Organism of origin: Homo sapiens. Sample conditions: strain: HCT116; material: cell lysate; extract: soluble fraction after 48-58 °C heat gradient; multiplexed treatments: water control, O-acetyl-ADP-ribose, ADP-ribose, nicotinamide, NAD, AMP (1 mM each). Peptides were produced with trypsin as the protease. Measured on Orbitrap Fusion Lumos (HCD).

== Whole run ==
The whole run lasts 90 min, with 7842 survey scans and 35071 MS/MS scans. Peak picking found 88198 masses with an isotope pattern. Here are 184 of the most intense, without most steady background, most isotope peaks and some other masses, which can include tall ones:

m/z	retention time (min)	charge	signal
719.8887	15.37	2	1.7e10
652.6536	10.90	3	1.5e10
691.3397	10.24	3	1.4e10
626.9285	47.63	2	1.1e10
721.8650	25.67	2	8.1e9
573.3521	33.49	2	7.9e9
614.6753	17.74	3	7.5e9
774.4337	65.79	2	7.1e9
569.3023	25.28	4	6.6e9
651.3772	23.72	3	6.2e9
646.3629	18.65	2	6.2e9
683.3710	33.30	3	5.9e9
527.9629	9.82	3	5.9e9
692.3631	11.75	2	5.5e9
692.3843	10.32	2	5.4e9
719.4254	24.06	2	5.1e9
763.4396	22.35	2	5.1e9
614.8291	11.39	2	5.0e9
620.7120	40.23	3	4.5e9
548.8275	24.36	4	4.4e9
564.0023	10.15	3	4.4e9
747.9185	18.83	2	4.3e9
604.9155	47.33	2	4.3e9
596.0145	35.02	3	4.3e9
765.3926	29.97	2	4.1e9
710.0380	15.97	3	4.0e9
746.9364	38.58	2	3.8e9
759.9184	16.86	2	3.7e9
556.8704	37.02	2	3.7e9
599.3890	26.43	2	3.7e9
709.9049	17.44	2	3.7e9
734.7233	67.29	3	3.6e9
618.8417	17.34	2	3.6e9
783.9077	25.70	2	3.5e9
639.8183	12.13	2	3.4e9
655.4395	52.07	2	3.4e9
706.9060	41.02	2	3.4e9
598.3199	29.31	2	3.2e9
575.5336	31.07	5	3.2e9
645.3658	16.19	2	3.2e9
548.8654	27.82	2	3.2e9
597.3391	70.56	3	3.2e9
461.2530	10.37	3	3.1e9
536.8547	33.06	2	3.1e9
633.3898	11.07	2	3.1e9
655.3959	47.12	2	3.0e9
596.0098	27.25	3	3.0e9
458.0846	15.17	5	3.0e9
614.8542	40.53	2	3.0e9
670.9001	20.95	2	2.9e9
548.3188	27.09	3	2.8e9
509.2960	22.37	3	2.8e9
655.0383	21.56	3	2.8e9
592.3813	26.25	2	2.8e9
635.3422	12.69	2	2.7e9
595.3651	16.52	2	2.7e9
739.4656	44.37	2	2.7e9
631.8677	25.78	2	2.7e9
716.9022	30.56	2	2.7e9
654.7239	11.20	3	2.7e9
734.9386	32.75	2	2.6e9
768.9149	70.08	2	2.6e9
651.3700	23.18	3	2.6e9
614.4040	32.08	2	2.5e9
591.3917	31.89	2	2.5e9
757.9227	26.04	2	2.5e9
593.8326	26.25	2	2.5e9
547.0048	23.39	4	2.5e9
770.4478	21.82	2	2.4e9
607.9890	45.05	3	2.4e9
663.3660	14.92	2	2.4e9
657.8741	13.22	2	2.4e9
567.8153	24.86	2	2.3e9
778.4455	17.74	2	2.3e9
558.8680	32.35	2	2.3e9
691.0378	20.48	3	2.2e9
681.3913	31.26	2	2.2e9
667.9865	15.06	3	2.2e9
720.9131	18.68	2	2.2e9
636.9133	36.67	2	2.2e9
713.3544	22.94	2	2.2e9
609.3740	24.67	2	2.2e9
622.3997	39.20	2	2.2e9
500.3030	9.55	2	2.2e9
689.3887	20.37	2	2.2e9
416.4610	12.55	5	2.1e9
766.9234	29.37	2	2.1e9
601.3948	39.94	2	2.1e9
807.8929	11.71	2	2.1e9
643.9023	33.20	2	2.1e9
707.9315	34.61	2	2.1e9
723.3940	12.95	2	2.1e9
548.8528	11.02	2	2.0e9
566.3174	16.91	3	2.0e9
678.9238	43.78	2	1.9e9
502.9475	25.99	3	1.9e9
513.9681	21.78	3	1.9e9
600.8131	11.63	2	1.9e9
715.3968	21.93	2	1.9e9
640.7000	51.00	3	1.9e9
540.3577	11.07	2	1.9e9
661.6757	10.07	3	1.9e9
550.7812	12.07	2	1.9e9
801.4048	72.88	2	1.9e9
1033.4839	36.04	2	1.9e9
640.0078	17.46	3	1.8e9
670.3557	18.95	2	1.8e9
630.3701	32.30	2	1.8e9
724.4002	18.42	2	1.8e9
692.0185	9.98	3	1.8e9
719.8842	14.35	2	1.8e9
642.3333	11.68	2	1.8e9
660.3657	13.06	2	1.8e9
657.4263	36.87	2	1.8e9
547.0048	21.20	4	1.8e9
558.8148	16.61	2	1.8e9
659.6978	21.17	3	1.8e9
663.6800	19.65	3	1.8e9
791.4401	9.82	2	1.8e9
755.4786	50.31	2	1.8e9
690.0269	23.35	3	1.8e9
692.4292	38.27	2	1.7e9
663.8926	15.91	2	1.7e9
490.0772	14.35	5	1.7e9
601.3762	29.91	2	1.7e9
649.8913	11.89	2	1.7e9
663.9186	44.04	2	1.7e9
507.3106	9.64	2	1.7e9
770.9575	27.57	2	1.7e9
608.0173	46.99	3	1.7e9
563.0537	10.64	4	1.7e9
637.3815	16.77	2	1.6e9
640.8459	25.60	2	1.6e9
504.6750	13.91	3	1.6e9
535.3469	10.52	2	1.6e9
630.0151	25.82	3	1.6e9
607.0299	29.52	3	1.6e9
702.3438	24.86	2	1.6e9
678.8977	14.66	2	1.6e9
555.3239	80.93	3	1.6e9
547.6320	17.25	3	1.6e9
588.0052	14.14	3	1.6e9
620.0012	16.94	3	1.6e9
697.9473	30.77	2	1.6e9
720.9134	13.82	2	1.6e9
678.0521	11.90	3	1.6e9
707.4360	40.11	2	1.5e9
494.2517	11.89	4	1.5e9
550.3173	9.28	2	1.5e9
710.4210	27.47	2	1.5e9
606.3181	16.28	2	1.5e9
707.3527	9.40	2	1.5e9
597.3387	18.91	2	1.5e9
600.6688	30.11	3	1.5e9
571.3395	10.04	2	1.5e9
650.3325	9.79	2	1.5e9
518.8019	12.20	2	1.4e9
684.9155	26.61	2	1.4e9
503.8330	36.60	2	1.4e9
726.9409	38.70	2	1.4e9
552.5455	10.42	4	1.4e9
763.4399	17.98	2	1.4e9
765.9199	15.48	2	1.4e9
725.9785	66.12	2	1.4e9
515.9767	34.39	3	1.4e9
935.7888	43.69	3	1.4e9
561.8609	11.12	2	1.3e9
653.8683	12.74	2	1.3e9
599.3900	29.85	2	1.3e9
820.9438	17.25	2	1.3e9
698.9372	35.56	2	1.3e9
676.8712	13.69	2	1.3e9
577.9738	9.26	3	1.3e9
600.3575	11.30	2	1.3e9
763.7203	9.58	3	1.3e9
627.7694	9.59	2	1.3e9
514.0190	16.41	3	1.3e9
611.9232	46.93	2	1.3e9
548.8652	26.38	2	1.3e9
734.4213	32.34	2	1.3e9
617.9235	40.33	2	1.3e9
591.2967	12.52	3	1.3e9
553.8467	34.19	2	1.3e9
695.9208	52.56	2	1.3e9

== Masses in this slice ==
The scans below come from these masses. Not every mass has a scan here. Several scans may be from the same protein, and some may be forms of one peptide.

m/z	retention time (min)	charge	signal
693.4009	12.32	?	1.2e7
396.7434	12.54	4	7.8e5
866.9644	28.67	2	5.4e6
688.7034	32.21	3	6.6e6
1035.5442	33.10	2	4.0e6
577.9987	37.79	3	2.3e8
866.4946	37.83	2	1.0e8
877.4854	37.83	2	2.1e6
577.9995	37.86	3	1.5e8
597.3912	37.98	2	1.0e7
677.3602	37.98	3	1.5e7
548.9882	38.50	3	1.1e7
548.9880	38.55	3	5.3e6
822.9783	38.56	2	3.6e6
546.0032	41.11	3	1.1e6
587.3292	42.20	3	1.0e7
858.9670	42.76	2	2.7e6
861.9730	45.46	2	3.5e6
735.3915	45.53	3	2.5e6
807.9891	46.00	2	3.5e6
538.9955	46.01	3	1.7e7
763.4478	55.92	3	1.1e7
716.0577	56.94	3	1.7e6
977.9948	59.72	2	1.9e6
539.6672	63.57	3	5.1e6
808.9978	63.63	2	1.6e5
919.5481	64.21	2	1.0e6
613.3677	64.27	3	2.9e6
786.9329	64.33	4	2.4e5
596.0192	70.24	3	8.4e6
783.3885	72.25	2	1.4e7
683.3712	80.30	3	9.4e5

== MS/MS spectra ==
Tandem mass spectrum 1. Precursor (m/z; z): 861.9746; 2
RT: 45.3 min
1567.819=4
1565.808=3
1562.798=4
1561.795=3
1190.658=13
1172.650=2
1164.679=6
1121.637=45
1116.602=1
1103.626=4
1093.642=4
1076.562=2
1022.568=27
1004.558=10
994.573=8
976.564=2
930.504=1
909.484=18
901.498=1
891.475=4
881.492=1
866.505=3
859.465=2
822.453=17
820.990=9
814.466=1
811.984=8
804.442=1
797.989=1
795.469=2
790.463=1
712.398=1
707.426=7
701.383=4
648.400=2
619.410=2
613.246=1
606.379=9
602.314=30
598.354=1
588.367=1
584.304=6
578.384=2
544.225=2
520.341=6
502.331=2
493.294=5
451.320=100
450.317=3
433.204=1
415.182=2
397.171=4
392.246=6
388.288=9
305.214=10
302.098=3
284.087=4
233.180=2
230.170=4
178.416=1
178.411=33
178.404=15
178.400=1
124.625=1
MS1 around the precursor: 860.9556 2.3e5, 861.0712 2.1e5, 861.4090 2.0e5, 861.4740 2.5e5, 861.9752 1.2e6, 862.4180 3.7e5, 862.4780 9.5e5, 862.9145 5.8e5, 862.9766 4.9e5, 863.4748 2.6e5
Match: no reliable match

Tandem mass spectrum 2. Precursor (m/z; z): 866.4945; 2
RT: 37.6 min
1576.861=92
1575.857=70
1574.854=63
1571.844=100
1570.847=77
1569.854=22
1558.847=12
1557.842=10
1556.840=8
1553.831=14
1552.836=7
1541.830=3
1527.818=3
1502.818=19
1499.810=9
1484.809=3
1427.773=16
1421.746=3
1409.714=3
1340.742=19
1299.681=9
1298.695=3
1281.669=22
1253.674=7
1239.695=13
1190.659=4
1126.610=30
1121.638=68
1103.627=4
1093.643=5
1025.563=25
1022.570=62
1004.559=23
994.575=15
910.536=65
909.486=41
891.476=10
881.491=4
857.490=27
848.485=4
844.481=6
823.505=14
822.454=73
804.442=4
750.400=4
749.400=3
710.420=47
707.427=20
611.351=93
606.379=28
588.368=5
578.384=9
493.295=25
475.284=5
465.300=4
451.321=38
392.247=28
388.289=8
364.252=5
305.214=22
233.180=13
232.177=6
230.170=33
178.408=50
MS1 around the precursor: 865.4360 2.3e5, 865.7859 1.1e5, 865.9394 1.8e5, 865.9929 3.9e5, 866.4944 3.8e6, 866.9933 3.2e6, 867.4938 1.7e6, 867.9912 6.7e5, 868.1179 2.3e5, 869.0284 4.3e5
Match: (tmtpro)-STLTDSLVC(cam)K(tmtpro)
Chance of being right: 99%
Alternatives: none found
Source protein: Elongation factor 2 (EEF2, P13639)
Fragment ions:
305.214,intact tag
364.252,a1
392.247,b1
451.321,y1
465.300,a2
475.284,b2-H2O
493.295,b2
578.384,a3
588.368,b3-H2O
606.379,b3
611.351,y2
707.427,b4
710.420,y3
804.442,b5-H2O
822.454,b5
823.505,y4
857.490,p-H2O++
881.491,a6
891.476,b6-H2O
909.486,b6
910.536,y5
994.575,a7
1004.559,b7-H2O
1022.570,b7
1025.563,y6
1093.643,a8
1103.627,b8-H2O
1121.638,b8
1126.610,y7
1239.695,y8
1253.674,a9
1281.669,b9
1340.742,y9

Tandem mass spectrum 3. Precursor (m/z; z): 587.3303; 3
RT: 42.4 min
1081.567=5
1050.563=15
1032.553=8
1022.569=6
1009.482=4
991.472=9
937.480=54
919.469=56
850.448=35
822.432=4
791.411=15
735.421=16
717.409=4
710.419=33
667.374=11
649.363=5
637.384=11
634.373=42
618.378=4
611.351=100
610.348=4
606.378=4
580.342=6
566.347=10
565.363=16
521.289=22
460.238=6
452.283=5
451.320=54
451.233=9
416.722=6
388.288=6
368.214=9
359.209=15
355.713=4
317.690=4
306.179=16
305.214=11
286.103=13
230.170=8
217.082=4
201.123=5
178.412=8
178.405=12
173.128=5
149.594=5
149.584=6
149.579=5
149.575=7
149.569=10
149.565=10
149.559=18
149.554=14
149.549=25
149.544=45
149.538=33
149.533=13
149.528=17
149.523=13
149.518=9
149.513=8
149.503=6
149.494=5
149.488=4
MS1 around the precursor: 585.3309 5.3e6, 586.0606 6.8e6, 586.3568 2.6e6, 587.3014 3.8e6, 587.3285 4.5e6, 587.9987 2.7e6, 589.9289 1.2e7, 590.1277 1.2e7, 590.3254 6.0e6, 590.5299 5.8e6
Relative to scan 2, the neutral mass is about 27.99 Da heavier. The peaks in common include scan 2's y1, y2 and y3. Moved by the same mass: that scan's b2 to 521.289, b3 to 634.373, b4 to 735.421, b5 to 850.448, b6 to 937.480.
Match: (tmtpro)-S(fo)TLTDSLVC(cam)K(tmtpro)
Chance of being right: 60%
Alternatives: (tmtpro)-ST(fo)LTDSLVC(cam)K(tmtpro) 30%
These differ only in where the modification sits.
Source protein: Elongation factor 2 (EEF2, P13639)
Fragment ions, taking the likeliest candidate:
173.128,SL-CO internal
201.123,SL internal
217.082,TD internal
305.214,intact tag
306.179,y2++
355.713,y3++
451.320,y1
521.289,b2
606.378,a3
611.351,y2
634.373,b3
710.419,y3
717.409,b4-H2O
735.421,b4
850.448,b5
919.469,b6-H2O
937.480,b6
1022.569,a7
1032.553,b7-H2O
1050.563,b7

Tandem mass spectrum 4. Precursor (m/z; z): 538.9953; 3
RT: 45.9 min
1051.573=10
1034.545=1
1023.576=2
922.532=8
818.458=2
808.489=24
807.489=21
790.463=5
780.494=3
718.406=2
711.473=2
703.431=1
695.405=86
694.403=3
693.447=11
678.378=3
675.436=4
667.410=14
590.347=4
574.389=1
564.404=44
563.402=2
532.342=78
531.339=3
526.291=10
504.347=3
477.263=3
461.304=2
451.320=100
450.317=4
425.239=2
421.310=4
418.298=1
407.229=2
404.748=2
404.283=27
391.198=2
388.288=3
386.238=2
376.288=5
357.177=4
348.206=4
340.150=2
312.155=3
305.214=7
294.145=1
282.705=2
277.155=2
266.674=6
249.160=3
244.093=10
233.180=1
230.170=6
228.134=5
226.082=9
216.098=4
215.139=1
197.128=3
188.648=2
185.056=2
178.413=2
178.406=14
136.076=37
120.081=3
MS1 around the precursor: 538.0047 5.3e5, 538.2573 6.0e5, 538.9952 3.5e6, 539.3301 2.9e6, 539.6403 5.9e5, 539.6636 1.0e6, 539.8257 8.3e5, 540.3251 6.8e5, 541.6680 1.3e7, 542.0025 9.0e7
Match: (tmtpro)-VQYLNEIK(tmtpro)
Chance of being right: 99%
Alternatives: none found
Source protein: Elongation factor 2 (EEF2, P13639)
Fragment ions:
136.076,immonium Y
216.098,NE-CO internal
226.082,NE-H2O internal
228.134,LN internal
244.093,NE internal
249.160,YL-CO internal
277.155,YL internal
282.705,y2++
305.214,intact tag
357.177,LNE internal
376.288,a1
391.198,YLN internal
404.283,b1
451.320,y1
504.347,a2
532.342,b2
564.404,y2
667.410,a3
675.436,y3-H2O
678.378,b3-NH3
693.447,y3
695.405,b3
780.494,a4
807.489,y4
808.489,b4
922.532,b5
1023.576,a6
1034.545,b6-NH3
1051.573,b6

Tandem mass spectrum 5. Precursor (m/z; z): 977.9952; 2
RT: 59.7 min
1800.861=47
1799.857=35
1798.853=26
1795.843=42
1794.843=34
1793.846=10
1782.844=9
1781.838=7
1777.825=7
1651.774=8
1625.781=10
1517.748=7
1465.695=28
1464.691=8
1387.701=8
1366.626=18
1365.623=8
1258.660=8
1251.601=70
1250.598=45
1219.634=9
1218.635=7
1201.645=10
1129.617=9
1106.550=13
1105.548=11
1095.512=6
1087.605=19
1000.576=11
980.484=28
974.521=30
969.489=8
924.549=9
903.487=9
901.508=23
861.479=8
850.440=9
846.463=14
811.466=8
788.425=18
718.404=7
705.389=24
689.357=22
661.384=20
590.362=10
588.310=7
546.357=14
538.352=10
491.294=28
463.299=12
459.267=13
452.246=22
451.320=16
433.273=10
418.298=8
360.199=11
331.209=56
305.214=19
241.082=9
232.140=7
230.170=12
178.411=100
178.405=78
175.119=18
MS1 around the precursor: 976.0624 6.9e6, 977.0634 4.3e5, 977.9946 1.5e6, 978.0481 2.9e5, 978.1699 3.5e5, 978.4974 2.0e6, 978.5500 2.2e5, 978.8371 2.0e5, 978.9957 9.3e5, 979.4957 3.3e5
Match: (tmtpro)-WVDGVDEIQYDVGR
Chance of being right: 99%
Alternatives: none found
Source protein: Isoform C of Syntaxin-16 (STX16, O14662-3) (or a close relative)
Fragment ions:
175.119,y1
232.140,y2
305.214,intact tag
331.209,y3
463.299,a1
491.294,b1
590.362,b2
705.389,b3
850.440,y7
861.479,b5
969.489,p-NH3++
1105.548,b7
1106.550,b7 iso1
1218.635,b8
1219.634,b8 iso1
1250.598,y11
1365.623,y12
1464.691,y13

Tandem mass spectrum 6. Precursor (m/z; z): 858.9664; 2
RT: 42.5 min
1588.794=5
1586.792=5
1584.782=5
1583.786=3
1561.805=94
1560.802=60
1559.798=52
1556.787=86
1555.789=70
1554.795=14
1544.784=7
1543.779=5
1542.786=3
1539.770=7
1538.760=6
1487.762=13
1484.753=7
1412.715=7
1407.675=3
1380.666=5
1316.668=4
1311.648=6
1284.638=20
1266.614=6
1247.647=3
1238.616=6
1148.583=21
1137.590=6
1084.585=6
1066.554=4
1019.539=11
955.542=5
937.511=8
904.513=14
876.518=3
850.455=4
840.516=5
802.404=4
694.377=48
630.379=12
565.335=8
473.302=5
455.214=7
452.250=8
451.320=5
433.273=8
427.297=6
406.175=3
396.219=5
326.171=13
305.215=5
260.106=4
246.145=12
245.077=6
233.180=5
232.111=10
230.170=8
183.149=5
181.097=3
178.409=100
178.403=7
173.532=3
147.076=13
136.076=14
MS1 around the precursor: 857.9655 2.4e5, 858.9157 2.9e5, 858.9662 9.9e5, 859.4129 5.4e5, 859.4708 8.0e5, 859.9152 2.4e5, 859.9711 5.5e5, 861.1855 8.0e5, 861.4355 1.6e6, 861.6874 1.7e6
Match: (tmtpro)-QFAEMYVAK(tmtpro), carrying a sodium ion in place of a proton (+21.982 Da) at an undetermined site
Chance of being right: 40%
Alternatives: none found
Source protein: Elongation factor 2 (EEF2, P13639), if the peptide is right
Fragment ions:
136.076,immonium Y
305.215,intact tag
433.273,b1
451.320,y1
802.404,b4
850.455,p-NH3++
1066.554,y6
1137.590,y7
1238.616,a8
1266.614,b8

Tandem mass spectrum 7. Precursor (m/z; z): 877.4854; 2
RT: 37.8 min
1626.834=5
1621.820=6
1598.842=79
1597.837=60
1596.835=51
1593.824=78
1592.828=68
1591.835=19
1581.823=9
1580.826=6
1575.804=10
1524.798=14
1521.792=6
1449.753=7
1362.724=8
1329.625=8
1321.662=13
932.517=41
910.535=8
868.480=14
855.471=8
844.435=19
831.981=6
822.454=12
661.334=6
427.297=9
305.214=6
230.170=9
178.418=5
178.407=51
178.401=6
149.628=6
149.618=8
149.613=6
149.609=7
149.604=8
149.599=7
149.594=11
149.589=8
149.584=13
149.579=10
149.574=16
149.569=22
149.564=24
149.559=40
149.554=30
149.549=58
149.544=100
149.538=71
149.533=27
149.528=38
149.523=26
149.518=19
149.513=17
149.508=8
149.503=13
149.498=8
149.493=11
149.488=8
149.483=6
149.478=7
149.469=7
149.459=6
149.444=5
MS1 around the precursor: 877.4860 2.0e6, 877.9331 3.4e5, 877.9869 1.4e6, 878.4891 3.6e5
Match: none found

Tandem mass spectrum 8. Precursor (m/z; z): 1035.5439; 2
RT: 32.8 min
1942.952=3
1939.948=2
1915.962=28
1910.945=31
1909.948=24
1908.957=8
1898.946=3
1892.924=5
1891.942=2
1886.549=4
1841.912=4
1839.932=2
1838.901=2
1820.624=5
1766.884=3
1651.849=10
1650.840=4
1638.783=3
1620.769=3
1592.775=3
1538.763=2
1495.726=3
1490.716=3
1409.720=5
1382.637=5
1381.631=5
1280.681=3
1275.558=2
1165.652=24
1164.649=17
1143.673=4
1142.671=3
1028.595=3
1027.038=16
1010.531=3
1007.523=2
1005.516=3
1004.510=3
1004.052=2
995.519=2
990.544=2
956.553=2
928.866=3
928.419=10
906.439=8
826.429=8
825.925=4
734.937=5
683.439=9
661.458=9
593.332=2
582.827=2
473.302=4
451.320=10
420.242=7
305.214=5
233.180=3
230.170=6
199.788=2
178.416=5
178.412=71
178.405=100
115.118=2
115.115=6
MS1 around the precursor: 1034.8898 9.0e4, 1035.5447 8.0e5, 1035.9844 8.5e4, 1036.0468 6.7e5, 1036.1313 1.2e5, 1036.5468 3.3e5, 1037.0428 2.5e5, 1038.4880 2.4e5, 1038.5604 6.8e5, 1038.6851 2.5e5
Match: unassigned

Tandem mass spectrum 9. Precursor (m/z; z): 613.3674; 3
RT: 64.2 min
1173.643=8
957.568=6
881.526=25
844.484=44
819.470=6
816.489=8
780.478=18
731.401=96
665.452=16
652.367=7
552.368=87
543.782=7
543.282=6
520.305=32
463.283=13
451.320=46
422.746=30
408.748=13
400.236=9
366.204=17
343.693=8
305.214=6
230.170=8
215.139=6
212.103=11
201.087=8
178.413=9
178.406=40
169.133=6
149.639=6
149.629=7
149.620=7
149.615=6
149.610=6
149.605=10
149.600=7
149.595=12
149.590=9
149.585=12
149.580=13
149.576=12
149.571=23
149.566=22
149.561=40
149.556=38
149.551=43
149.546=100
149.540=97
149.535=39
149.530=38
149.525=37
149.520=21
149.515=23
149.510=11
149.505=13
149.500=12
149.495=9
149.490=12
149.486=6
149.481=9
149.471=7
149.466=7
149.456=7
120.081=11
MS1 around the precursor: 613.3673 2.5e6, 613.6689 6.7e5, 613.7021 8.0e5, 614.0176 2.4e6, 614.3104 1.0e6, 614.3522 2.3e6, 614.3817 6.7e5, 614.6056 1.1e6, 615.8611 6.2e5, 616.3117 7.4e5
Match: (tmtpro)-GTGPNILTDITK(tmtpro)
Chance of being right: 99%
Alternatives: none found
Source protein: Elongation factor 2 (EEF2, P13639)
Fragment ions:
305.214,intact tag
451.320,y1
463.283,b2
520.305,b3
552.368,y2
665.452,y3
731.401,b5
780.478,y4
816.489,a6
844.484,b6
881.526,y5
957.568,b7
1173.643,b9

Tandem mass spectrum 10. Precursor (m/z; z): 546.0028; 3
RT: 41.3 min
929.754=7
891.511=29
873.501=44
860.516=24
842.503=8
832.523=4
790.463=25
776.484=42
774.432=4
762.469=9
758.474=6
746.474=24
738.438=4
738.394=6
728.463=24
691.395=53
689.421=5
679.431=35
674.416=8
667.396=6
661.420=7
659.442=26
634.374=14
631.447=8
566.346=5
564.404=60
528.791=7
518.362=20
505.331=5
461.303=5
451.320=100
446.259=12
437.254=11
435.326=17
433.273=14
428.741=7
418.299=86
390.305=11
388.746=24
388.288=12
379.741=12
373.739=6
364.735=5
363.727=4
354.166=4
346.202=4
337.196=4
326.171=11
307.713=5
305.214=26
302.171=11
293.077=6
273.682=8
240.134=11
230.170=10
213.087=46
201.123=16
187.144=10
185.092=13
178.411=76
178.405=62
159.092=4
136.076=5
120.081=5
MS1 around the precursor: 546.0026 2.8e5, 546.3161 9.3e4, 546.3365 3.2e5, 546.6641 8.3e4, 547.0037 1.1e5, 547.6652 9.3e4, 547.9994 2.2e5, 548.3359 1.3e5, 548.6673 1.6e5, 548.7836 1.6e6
Match: (tmtpro)-LQISNPDLK(tmtpro)
Chance of being right: 99%
Alternatives: none found
Source protein: Interferon regulatory factor 5 (IRF5, Q13568)
Fragment ions:
185.092,PD-CO internal
201.123,IS internal
213.087,PD internal
305.214,intact tag
326.171,PDL internal
379.741,y4-H2O++
388.746,y4++
390.305,a1
418.299,b1
437.254,y5-NH3++
451.320,y1
518.362,a2
564.404,y2
631.447,a3
659.442,b3
661.420,y3-H2O
679.431,y3
728.463,b4-H2O
746.474,b4
758.474,y4-H2O
776.484,y4
832.523,a5
842.503,b5-H2O
860.516,b5
873.501,y5-NH3

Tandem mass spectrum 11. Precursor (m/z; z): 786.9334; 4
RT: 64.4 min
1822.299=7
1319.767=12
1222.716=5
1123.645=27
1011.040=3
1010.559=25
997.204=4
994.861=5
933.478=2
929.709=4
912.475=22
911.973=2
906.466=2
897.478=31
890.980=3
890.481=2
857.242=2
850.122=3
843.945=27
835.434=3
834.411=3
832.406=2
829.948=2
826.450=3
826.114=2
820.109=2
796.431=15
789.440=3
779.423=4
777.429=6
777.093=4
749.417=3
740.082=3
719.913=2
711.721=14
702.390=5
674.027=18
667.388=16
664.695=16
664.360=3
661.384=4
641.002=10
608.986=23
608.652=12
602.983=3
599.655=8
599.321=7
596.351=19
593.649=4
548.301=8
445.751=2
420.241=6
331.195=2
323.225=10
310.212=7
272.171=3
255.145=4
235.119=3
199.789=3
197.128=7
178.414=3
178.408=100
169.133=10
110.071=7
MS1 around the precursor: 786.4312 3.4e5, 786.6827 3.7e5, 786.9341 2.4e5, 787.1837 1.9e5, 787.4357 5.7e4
Match: none found

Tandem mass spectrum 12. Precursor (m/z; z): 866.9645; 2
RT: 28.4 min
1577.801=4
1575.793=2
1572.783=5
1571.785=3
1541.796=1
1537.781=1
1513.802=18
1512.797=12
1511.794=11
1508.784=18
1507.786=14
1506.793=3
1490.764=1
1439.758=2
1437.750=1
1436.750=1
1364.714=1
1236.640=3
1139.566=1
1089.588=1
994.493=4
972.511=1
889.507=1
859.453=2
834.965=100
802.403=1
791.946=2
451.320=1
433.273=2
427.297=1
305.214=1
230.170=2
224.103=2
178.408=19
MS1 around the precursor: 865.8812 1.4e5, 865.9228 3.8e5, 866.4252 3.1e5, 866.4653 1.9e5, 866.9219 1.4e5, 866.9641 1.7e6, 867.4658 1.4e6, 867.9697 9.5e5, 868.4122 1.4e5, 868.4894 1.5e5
Match: (tmtpro)-QFAEM(ox)YVAK(tmtpro) + a sodium ion in place of a proton (+21.982 Da) (site open)
Chance of being right: 40%
Alternatives: none found
Source protein: Elongation factor 2 (EEF2, P13639), if the peptide is right
Fragment ions:
305.214,intact tag
433.273,b1
451.320,y1
802.403,b4
834.965,p-CH4SO++
1089.588,y7-CH4SO

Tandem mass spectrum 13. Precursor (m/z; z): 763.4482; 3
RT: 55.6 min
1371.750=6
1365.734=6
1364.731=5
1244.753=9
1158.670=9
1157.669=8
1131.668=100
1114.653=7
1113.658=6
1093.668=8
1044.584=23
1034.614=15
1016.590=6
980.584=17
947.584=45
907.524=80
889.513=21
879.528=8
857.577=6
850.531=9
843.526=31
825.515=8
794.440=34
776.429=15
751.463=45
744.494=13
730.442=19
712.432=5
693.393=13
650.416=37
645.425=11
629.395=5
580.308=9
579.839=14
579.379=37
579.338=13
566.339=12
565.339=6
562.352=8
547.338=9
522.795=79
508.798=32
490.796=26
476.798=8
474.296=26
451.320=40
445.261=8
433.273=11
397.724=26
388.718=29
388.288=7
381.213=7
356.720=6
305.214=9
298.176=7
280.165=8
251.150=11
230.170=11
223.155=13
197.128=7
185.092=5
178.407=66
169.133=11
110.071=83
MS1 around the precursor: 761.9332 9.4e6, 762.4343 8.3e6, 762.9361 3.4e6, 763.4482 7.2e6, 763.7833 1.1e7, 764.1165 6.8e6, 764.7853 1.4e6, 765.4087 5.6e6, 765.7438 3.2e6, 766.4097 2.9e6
Match: (tmtpro)-QM(ox)ITIHLPSPVTAQK(tmtpro)
Chance of being right: 99%
Alternatives: none found
Source protein: Elongation factor 2 (EEF2, P13639)
Fragment ions:
110.071,immonium H
169.133,PV-CO internal
185.092,PS internal
197.128,PV internal
223.155,IH-CO internal
251.150,IH internal
280.165,LPS-H2O internal
298.176,LPS internal
305.214,intact tag
381.213,PSPV internal
433.273,b1
451.320,y1
474.296,y6++
522.795,b6++
562.352,y2-NH3
566.339,y8++
579.338,b7++
579.379,y2
579.839,b7++ iso1
580.308,b2
629.395,b3-CH4SO
650.416,y3
693.393,b3
730.442,b4-CH4SO
751.463,y4
776.429,b4-H2O
794.440,b4
843.526,b5-CH4SO
850.531,y5
879.528,a5
889.513,b5-H2O
907.524,b5
947.584,y6
980.584,b6-CH4SO
1016.590,a6
1034.614,y7
1044.584,b6
1093.668,b7-CH4SO
1113.658,y8-H2O
1114.653,y8-NH3
1131.668,y8
1157.669,b7
1158.670,b7 iso1
1244.753,y9

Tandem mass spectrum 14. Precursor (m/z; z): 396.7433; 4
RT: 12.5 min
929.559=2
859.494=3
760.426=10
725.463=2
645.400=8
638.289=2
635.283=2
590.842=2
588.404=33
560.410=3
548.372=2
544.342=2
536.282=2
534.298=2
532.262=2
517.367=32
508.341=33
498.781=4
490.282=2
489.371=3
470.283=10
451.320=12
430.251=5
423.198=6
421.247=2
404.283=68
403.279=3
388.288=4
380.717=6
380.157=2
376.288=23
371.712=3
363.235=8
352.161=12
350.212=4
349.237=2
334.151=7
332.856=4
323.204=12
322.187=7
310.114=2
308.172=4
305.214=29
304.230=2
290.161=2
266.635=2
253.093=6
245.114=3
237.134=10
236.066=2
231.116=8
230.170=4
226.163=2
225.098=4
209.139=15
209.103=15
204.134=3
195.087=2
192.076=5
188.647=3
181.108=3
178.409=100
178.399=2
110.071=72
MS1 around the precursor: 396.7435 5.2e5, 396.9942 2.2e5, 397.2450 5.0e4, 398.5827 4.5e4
Match: (tmtpro)-VIAHVDHGK(tmtpro)
Chance of being right: 85%
Alternatives: (tmtpro)-VLAHVDHGK(tmtpro) 10%
The sequence fits with Ile and with Leu.
Source protein: Elongation factor 2 (EEF2, P13639) (or a close relative)
Fragment ions, taking the likeliest candidate:
110.071,immonium H
181.108,AH-CO internal
195.087,HG internal
209.103,AH internal
209.139,HV-CO internal
225.098,DH-CO internal
226.163,y1++
237.134,HV internal
253.093,DH internal
305.214,intact tag
308.172,AHV internal
310.114,DHG internal
322.187,IAH internal
323.204,y3++
332.856,y6+++
352.161,HVD internal
363.235,b4++
371.712,y4-H2O++
376.288,a1
380.717,y4++
404.283,b1
421.247,y5-H2O++
423.198,AHVD internal
430.251,y5++
451.320,y1
470.283,b6++
489.371,a2
498.781,y6++
508.341,y2
517.367,b2
534.298,y7++
560.410,a3
588.404,b3
590.842,y8++
645.400,y3
725.463,b4
760.426,y4
859.494,y5

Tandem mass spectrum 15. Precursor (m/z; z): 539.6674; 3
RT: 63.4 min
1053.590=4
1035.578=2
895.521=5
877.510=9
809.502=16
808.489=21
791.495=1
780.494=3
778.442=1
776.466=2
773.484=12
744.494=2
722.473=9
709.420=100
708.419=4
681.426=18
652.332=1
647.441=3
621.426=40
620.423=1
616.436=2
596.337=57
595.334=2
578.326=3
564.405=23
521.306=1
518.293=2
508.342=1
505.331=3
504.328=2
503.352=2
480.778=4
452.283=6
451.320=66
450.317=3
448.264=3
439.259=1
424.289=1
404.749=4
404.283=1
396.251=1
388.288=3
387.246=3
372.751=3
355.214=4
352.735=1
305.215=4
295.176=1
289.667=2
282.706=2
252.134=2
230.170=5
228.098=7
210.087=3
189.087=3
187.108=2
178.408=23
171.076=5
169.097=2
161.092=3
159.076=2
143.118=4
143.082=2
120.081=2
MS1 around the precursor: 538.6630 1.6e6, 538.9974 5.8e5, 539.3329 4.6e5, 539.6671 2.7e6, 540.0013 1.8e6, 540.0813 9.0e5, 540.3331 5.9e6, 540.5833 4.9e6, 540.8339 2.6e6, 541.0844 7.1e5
Match: (tmtpro)-FSGLVSTGLK(tmtpro)
Chance of being right: 99%
Alternatives: none found
Source protein: Elongation factor 2 (EEF2, P13639)
Fragment ions:
120.081,immonium F
159.076,TG internal
161.092,ST-CO internal
169.097,VS-H2O internal
171.076,ST-H2O internal
187.108,VS internal
189.087,ST internal
282.706,y2++
305.215,intact tag
352.735,y4-H2O++
396.251,y5-H2O++
424.289,a1
451.320,y1
452.283,b1
521.306,b2-H2O
564.405,y2
578.326,b3-H2O
596.337,b3
621.426,y3
681.426,a4
709.420,b4
722.473,y4
780.494,a5
791.495,y5-H2O
808.489,b5
809.502,y5
877.510,b6-H2O
895.521,b6
1035.578,b8-H2O
1053.590,b8

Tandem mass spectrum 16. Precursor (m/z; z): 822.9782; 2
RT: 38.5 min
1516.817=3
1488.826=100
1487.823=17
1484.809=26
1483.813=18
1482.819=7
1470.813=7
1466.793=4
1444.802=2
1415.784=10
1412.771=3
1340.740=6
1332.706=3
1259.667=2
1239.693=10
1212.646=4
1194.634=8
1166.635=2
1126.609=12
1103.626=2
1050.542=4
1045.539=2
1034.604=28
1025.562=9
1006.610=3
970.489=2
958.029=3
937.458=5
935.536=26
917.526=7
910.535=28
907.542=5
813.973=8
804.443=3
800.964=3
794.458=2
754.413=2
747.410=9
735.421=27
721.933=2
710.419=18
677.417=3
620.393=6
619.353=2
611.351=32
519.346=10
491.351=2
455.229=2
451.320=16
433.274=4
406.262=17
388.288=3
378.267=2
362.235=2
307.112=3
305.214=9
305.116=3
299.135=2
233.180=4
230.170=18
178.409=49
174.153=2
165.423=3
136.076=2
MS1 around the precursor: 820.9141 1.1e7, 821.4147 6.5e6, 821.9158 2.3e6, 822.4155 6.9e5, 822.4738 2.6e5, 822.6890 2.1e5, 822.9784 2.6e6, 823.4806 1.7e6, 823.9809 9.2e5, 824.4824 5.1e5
Against scan 2, the neutral mass is about 87.03 Da lighter. Shared peaks include scan 2's y1, y2, y3, y5, y6, y7 and y8. Shifted by that mass: scan 2's b2 to 406.262 (b1 here), b3 to 519.346 (b2 here), b4 to 620.393 (b3 here), b5 to 735.421 (b4 here), b7 to 935.536 (b6 here).
Match: (tmtpro)-TLTDSLVC(cam)K(tmtpro)
Chance of being right: 99%
Alternatives: none found
Source protein: Elongation factor 2 (EEF2, P13639)
Fragment ions:
305.214,intact tag
378.267,a1
406.262,b1
451.320,y1
491.351,a2
519.346,b2
611.351,y2
620.393,b3
710.419,y3
735.421,b4
804.443,b5-H2O
813.973,p-H2O++
907.542,a6
910.535,y5
917.526,b6-H2O
935.536,b6
1006.610,a7
1025.562,y6
1034.604,b7
1126.609,y7
1166.635,a8
1194.634,b8
1239.693,y8

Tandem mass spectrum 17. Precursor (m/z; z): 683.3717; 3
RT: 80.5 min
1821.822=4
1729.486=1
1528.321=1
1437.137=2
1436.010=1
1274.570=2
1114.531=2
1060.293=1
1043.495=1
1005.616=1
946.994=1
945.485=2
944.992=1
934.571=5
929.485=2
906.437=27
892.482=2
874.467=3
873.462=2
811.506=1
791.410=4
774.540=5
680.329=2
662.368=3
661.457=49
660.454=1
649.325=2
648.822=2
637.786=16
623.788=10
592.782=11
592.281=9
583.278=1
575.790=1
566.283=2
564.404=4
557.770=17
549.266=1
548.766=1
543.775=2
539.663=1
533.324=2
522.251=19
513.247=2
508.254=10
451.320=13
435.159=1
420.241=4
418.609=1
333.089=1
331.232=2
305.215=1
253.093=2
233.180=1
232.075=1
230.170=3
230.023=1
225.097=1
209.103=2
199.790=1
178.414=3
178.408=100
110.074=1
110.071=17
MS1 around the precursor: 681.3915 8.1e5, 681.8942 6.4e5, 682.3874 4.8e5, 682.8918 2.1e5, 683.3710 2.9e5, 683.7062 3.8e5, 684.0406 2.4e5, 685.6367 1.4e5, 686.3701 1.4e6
Match: (tmtpro)-DLEEDHAC(cam)IPIK(tmtpro)
Chance of being right: 99%
Alternatives: none found
Source protein: Elongation factor 2 (EEF2, P13639)
Fragment ions:
110.071,immonium H
209.103,HA internal
225.097,DH-CO internal
232.075,AC(cam) internal
253.093,DH internal
305.215,intact tag
331.232,y3++
420.241,b1
451.320,y1
513.247,b6-H2O++
522.251,b6++
533.324,b2
548.766,b7-H2O++
549.266,b7-H2O++ iso1
557.770,b7++
564.404,y2
637.786,b8++
661.457,y3
662.368,b3
774.540,y4
791.410,b4
906.437,b5
934.571,y5
1005.616,y6
1043.495,b6
1114.531,b7
1274.570,b8

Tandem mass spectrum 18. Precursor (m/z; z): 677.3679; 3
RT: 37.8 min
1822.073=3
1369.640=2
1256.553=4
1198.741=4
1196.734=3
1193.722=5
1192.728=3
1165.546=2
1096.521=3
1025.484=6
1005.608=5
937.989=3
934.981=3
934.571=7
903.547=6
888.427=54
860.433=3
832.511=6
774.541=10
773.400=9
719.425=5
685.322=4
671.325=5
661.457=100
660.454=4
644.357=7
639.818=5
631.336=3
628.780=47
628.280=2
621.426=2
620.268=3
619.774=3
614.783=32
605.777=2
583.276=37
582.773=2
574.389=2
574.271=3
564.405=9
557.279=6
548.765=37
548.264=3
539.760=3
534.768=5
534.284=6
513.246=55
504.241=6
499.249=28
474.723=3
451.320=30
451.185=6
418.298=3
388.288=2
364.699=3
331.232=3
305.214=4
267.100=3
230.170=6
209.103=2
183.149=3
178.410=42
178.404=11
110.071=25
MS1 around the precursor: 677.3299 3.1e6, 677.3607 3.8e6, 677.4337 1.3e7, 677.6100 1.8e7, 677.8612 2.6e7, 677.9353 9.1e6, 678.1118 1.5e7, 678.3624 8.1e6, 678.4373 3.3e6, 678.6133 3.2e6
Relative to scan 17, the neutral mass is about 18.01 Da lighter. Recurring here: scan 17's y1, y2, y3, y3++, y4, y5 and y6. Shifted by that mass, divided by the ion's charge: scan 17's b3 to 644.357, b4 to 773.400, b5 to 888.427, b6 to 1025.484, b6++ to 513.246.
Match: (tmtpro)-D(-h2o)LEEDHAC(cam)IPIK(tmtpro)
Chance of being right: 55%
Alternatives: (tmtpro)-DLE(-h2o)EDHAC(cam)IPIK(tmtpro) 30%
These differ only in where the modification sits.
Source protein: Elongation factor 2 (EEF2, P13639)
Fragment ions, taking the likeliest candidate:
110.071,immonium H
209.103,HA internal
305.214,intact tag
331.232,y3++
451.320,y1
504.241,b6-H2O++
513.246,b6++
539.760,b7-H2O++
548.765,b7++
564.405,y2
619.774,b8-H2O++
628.780,b8++
644.357,b3
661.457,y3
685.322,b9++
773.400,b4
774.541,y4
860.433,a5
888.427,b5
934.571,y5
1005.608,y6
1025.484,b6
1096.521,b7
1256.553,b8
1369.640,b9

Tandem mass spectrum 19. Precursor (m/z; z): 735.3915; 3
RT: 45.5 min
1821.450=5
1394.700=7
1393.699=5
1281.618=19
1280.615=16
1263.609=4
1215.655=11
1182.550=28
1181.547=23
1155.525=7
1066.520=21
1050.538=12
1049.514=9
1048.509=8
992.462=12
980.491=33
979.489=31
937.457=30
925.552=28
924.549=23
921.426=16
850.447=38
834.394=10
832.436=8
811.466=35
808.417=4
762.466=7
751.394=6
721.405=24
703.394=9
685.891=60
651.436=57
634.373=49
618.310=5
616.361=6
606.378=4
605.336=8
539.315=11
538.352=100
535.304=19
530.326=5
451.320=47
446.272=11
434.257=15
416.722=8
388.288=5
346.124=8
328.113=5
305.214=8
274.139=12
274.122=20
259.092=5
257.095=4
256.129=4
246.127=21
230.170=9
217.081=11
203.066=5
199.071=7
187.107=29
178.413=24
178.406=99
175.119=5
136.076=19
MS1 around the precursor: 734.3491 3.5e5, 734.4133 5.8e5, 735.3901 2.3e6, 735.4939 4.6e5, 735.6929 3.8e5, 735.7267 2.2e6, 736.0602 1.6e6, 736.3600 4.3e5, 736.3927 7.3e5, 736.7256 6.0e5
Match: (tmtpro)-ETVSEESN(deam)VLC(cam)LSK(tmtpro)
Chance of being right: 99%
Alternatives: none found
Source protein: Elongation factor 2 (EEF2, P13639)
Fragment ions:
187.107,VS internal
199.071,SE-H2O internal
203.066,SN(deam) internal
217.081,SE internal
246.127,LC(cam)-CO internal
259.092,EE internal
274.122,LC(cam) internal
305.214,intact tag
328.113,SEE-H2O internal
346.124,SEE internal
434.257,b1
451.320,y1
535.304,b2
538.352,y2
606.378,a3
616.361,b3-H2O
634.373,b3
651.436,y3
703.394,b4-H2O
721.405,b4
811.466,y4
832.436,b5-H2O
850.447,b5
924.549,y5
979.489,b6
980.491,b6 iso1
1048.509,b7-H2O
1049.514,b7-H2O iso1
1066.520,b7
1181.547,b8
1182.550,b8 iso1
1280.615,b9
1281.618,b9 iso1
1393.699,b10
1394.700,b10 iso1

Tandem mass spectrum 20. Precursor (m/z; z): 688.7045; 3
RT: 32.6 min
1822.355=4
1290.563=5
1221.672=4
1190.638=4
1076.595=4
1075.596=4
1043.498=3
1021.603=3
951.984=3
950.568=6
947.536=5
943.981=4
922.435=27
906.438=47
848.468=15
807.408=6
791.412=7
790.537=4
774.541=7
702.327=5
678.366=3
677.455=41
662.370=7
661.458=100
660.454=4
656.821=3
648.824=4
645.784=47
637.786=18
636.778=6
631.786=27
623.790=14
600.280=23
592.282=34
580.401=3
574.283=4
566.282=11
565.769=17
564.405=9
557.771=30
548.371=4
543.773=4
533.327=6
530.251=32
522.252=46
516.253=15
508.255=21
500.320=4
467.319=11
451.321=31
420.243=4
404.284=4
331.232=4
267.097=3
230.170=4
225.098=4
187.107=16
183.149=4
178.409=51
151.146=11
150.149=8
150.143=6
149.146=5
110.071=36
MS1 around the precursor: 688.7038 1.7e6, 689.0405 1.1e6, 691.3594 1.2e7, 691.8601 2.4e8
Match: not identified

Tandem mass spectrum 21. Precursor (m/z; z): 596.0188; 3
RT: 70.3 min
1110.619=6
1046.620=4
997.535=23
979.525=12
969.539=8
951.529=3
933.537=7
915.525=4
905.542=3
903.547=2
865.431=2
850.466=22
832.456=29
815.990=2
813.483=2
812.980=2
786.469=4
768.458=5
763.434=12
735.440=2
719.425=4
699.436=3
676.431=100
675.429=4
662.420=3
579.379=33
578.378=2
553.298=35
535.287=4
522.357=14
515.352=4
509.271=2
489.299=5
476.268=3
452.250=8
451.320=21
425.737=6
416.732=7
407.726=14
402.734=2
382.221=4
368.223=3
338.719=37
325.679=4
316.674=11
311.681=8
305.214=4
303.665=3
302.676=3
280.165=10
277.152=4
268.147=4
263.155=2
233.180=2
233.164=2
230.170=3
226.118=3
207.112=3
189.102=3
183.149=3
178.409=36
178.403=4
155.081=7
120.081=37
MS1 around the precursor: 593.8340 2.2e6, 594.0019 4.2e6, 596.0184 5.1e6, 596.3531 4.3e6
Match: (tmtpro)-M(ox)TPLSFIPGAK(tmtpro)
Chance of being right: 99%
Alternatives: none found
Source protein: C2 domain-containing protein 5 (C2CD5, Q86YS7)
Fragment ions:
120.081,immonium F
155.081,PG internal
226.118,PGA internal
305.214,intact tag
338.719,y4++
451.320,y1
452.250,b1
489.299,b2-CH4SO
522.357,y2
535.287,b2-H2O
553.298,b2
579.379,y3
676.431,y4
699.436,b4-CH4SO
735.440,a4
763.434,b4
786.469,b5-CH4SO
832.456,b5-H2O
850.466,b5
933.537,b6-CH4SO
969.539,a6
979.525,b6-H2O
997.535,b6
1046.620,b7-CH4SO
1110.619,b7

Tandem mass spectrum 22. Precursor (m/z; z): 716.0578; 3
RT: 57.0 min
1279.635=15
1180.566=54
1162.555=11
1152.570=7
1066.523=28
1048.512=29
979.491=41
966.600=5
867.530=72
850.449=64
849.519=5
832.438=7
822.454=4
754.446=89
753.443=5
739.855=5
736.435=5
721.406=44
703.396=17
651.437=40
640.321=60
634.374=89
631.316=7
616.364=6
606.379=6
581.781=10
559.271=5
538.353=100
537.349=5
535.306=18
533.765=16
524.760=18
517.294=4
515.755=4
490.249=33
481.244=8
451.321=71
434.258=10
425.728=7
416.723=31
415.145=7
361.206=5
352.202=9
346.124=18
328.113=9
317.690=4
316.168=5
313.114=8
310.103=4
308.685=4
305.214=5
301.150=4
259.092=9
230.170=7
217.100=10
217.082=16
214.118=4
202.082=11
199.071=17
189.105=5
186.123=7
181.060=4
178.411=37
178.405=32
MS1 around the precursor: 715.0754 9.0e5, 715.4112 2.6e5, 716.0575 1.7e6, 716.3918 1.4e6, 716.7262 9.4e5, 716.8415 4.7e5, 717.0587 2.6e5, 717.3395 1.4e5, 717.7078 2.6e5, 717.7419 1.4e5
Relative to scan 19, the neutral mass is about 58.00 Da lighter. Shared peaks include scan 19's b3, b4, b5, b6, b7, y1, y2 and y3.
Match: (tmtpro)-ETVSEESNVLCLSK(tmtpro)
Chance of being right: 99%
Alternatives: none found
Source protein: Elongation factor 2 (EEF2, P13639)
Fragment ions:
186.123,NV-CO internal
189.105,LC-CO internal
199.071,SE-H2O internal
202.082,SN internal
214.118,NV internal
217.082,SE internal
217.100,LC internal
259.092,EE internal
301.150,SNV internal
305.214,intact tag
316.168,VLC internal
328.113,SEE-H2O internal
346.124,SEE internal
434.258,b1
451.321,y1
517.294,b2-H2O
535.306,b2
538.353,y2
606.379,a3
616.364,b3-H2O
634.374,b3
651.437,y3
703.396,b4-H2O
721.406,b4
736.435,y4-H2O
754.446,y4
822.454,a5
832.438,b5-H2O
849.519,y5-H2O
850.449,b5
867.530,y5
966.600,y6
979.491,b6
1048.512,b7-H2O
1066.523,b7
1152.570,a8
1162.555,b8-H2O
1180.566,b8
1279.635,b9

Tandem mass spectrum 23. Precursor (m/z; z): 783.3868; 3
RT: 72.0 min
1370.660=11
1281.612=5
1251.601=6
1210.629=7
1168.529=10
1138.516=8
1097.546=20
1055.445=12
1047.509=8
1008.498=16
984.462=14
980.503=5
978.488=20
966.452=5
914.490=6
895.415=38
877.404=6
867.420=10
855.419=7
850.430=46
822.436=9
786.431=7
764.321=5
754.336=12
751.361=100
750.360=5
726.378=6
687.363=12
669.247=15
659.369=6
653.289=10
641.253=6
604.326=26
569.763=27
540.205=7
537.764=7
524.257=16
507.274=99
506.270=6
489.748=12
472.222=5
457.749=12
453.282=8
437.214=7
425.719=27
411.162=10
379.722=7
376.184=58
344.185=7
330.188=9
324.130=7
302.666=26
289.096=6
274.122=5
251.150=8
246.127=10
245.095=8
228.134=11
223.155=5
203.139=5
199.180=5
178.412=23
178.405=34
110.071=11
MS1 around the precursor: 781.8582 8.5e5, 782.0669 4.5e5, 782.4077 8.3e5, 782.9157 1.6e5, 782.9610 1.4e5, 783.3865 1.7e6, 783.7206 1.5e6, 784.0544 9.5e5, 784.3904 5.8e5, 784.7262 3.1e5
Match: (tmtpro)-SDPM(ox)VQC(cam)IIEESGEHIIA
Chance of being right: 99%
Alternatives: none found
Source protein: Elongation factor 2 (EEF2, P13639)
Fragment ions:
110.071,immonium H
203.139,y2
223.155,HI-CO internal
228.134,VQ internal
245.095,PM(ox) internal
246.127,C(cam)I-CO internal
251.150,HI internal
274.122,C(cam)I internal
289.096,QC(cam) internal
324.130,GEH internal
411.162,SGEH internal
437.214,GEHI internal
453.282,y4
472.222,PM(ox)VQ internal
507.274,b2
604.326,b3
687.363,b4-CH4SO
726.378,y7
751.361,b4
786.431,b5-CH4SO
822.436,a5
850.430,b5
855.419,y8
914.490,b6-CH4SO
966.452,y9-H2O
978.488,b6
984.462,y9
1097.546,y10
1138.516,b7
1210.629,y11
1251.601,b8
1370.660,y12

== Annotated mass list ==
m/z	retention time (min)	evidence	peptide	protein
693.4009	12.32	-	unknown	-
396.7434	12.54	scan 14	(tmtpro)-VIAHVDHGK(tmtpro)	EEF2 (or a close relative)
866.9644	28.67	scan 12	(tmtpro)-QFAEM(ox)YVAK(tmtpro) + a sodium ion in place of a proton (+21.982 Da) (site open) (only a guess)	EEF2, if the peptide is right
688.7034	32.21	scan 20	unknown	-
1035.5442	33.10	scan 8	unknown	-
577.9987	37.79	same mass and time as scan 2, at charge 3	(tmtpro)-STLTDSLVC(cam)K(tmtpro)	EEF2
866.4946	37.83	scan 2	(tmtpro)-STLTDSLVC(cam)K(tmtpro)	EEF2
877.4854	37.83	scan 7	unknown	-
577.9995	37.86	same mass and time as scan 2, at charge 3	(tmtpro)-STLTDSLVC(cam)K(tmtpro)	EEF2
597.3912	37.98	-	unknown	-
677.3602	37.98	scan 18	(tmtpro)-D(-h2o)LEEDHAC(cam)IPIK(tmtpro) (site uncertain)	EEF2
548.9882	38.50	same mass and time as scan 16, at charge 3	(tmtpro)-TLTDSLVC(cam)K(tmtpro)	EEF2
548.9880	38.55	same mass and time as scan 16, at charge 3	(tmtpro)-TLTDSLVC(cam)K(tmtpro)	EEF2
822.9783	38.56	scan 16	(tmtpro)-TLTDSLVC(cam)K(tmtpro)	EEF2
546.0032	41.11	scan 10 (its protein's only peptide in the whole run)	(tmtpro)-LQISNPDLK(tmtpro)	IRF5 (rests on one peptide)
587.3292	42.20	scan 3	(tmtpro)-S(fo)TLTDSLVC(cam)K(tmtpro) (site uncertain)	EEF2
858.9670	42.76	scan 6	(tmtpro)-QFAEMYVAK(tmtpro) and a sodium ion in place of a proton (+21.982 Da), position not fixed by the fragments (only a guess)	EEF2, if the peptide is right
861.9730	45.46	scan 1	unknown	-
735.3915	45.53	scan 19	(tmtpro)-ETVSEESN(deam)VLC(cam)LSK(tmtpro)	EEF2
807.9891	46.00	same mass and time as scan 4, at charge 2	(tmtpro)-VQYLNEIK(tmtpro)	EEF2
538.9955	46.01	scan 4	(tmtpro)-VQYLNEIK(tmtpro)	EEF2
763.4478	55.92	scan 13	(tmtpro)-QM(ox)ITIHLPSPVTAQK(tmtpro)	EEF2
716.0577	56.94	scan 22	(tmtpro)-ETVSEESNVLCLSK(tmtpro)	EEF2
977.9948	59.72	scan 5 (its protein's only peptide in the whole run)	(tmtpro)-WVDGVDEIQYDVGR	STX16 (or a close relative) (rests on one peptide)
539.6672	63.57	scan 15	(tmtpro)-FSGLVSTGLK(tmtpro)	EEF2
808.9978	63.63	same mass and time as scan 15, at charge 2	(tmtpro)-FSGLVSTGLK(tmtpro)	EEF2
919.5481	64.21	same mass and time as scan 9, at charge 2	(tmtpro)-GTGPNILTDITK(tmtpro)	EEF2
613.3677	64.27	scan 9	(tmtpro)-GTGPNILTDITK(tmtpro)	EEF2
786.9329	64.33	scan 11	unknown	-
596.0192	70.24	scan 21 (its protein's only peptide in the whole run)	(tmtpro)-M(ox)TPLSFIPGAK(tmtpro)	C2CD5 (rests on one peptide)
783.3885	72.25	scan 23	(tmtpro)-SDPM(ox)VQC(cam)IIEESGEHIIA	EEF2
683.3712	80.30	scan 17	(tmtpro)-DLEEDHAC(cam)IPIK(tmtpro)	EEF2

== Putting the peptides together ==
- Scans 2, 3, 4, 9, 13, 14, 15, 16, 17, 18, 19, 22 and 23: 10 peptides of Elongation factor 2 (EEF2, P13639). These scans cover residues 24-42, 352-366, 417-426, 530-547, 560-571, 581-594, 656-667 and 669-676 of its 858 residues. 1 of the peptides could also come from a close relative. Scans 6 and 12 may belong here too.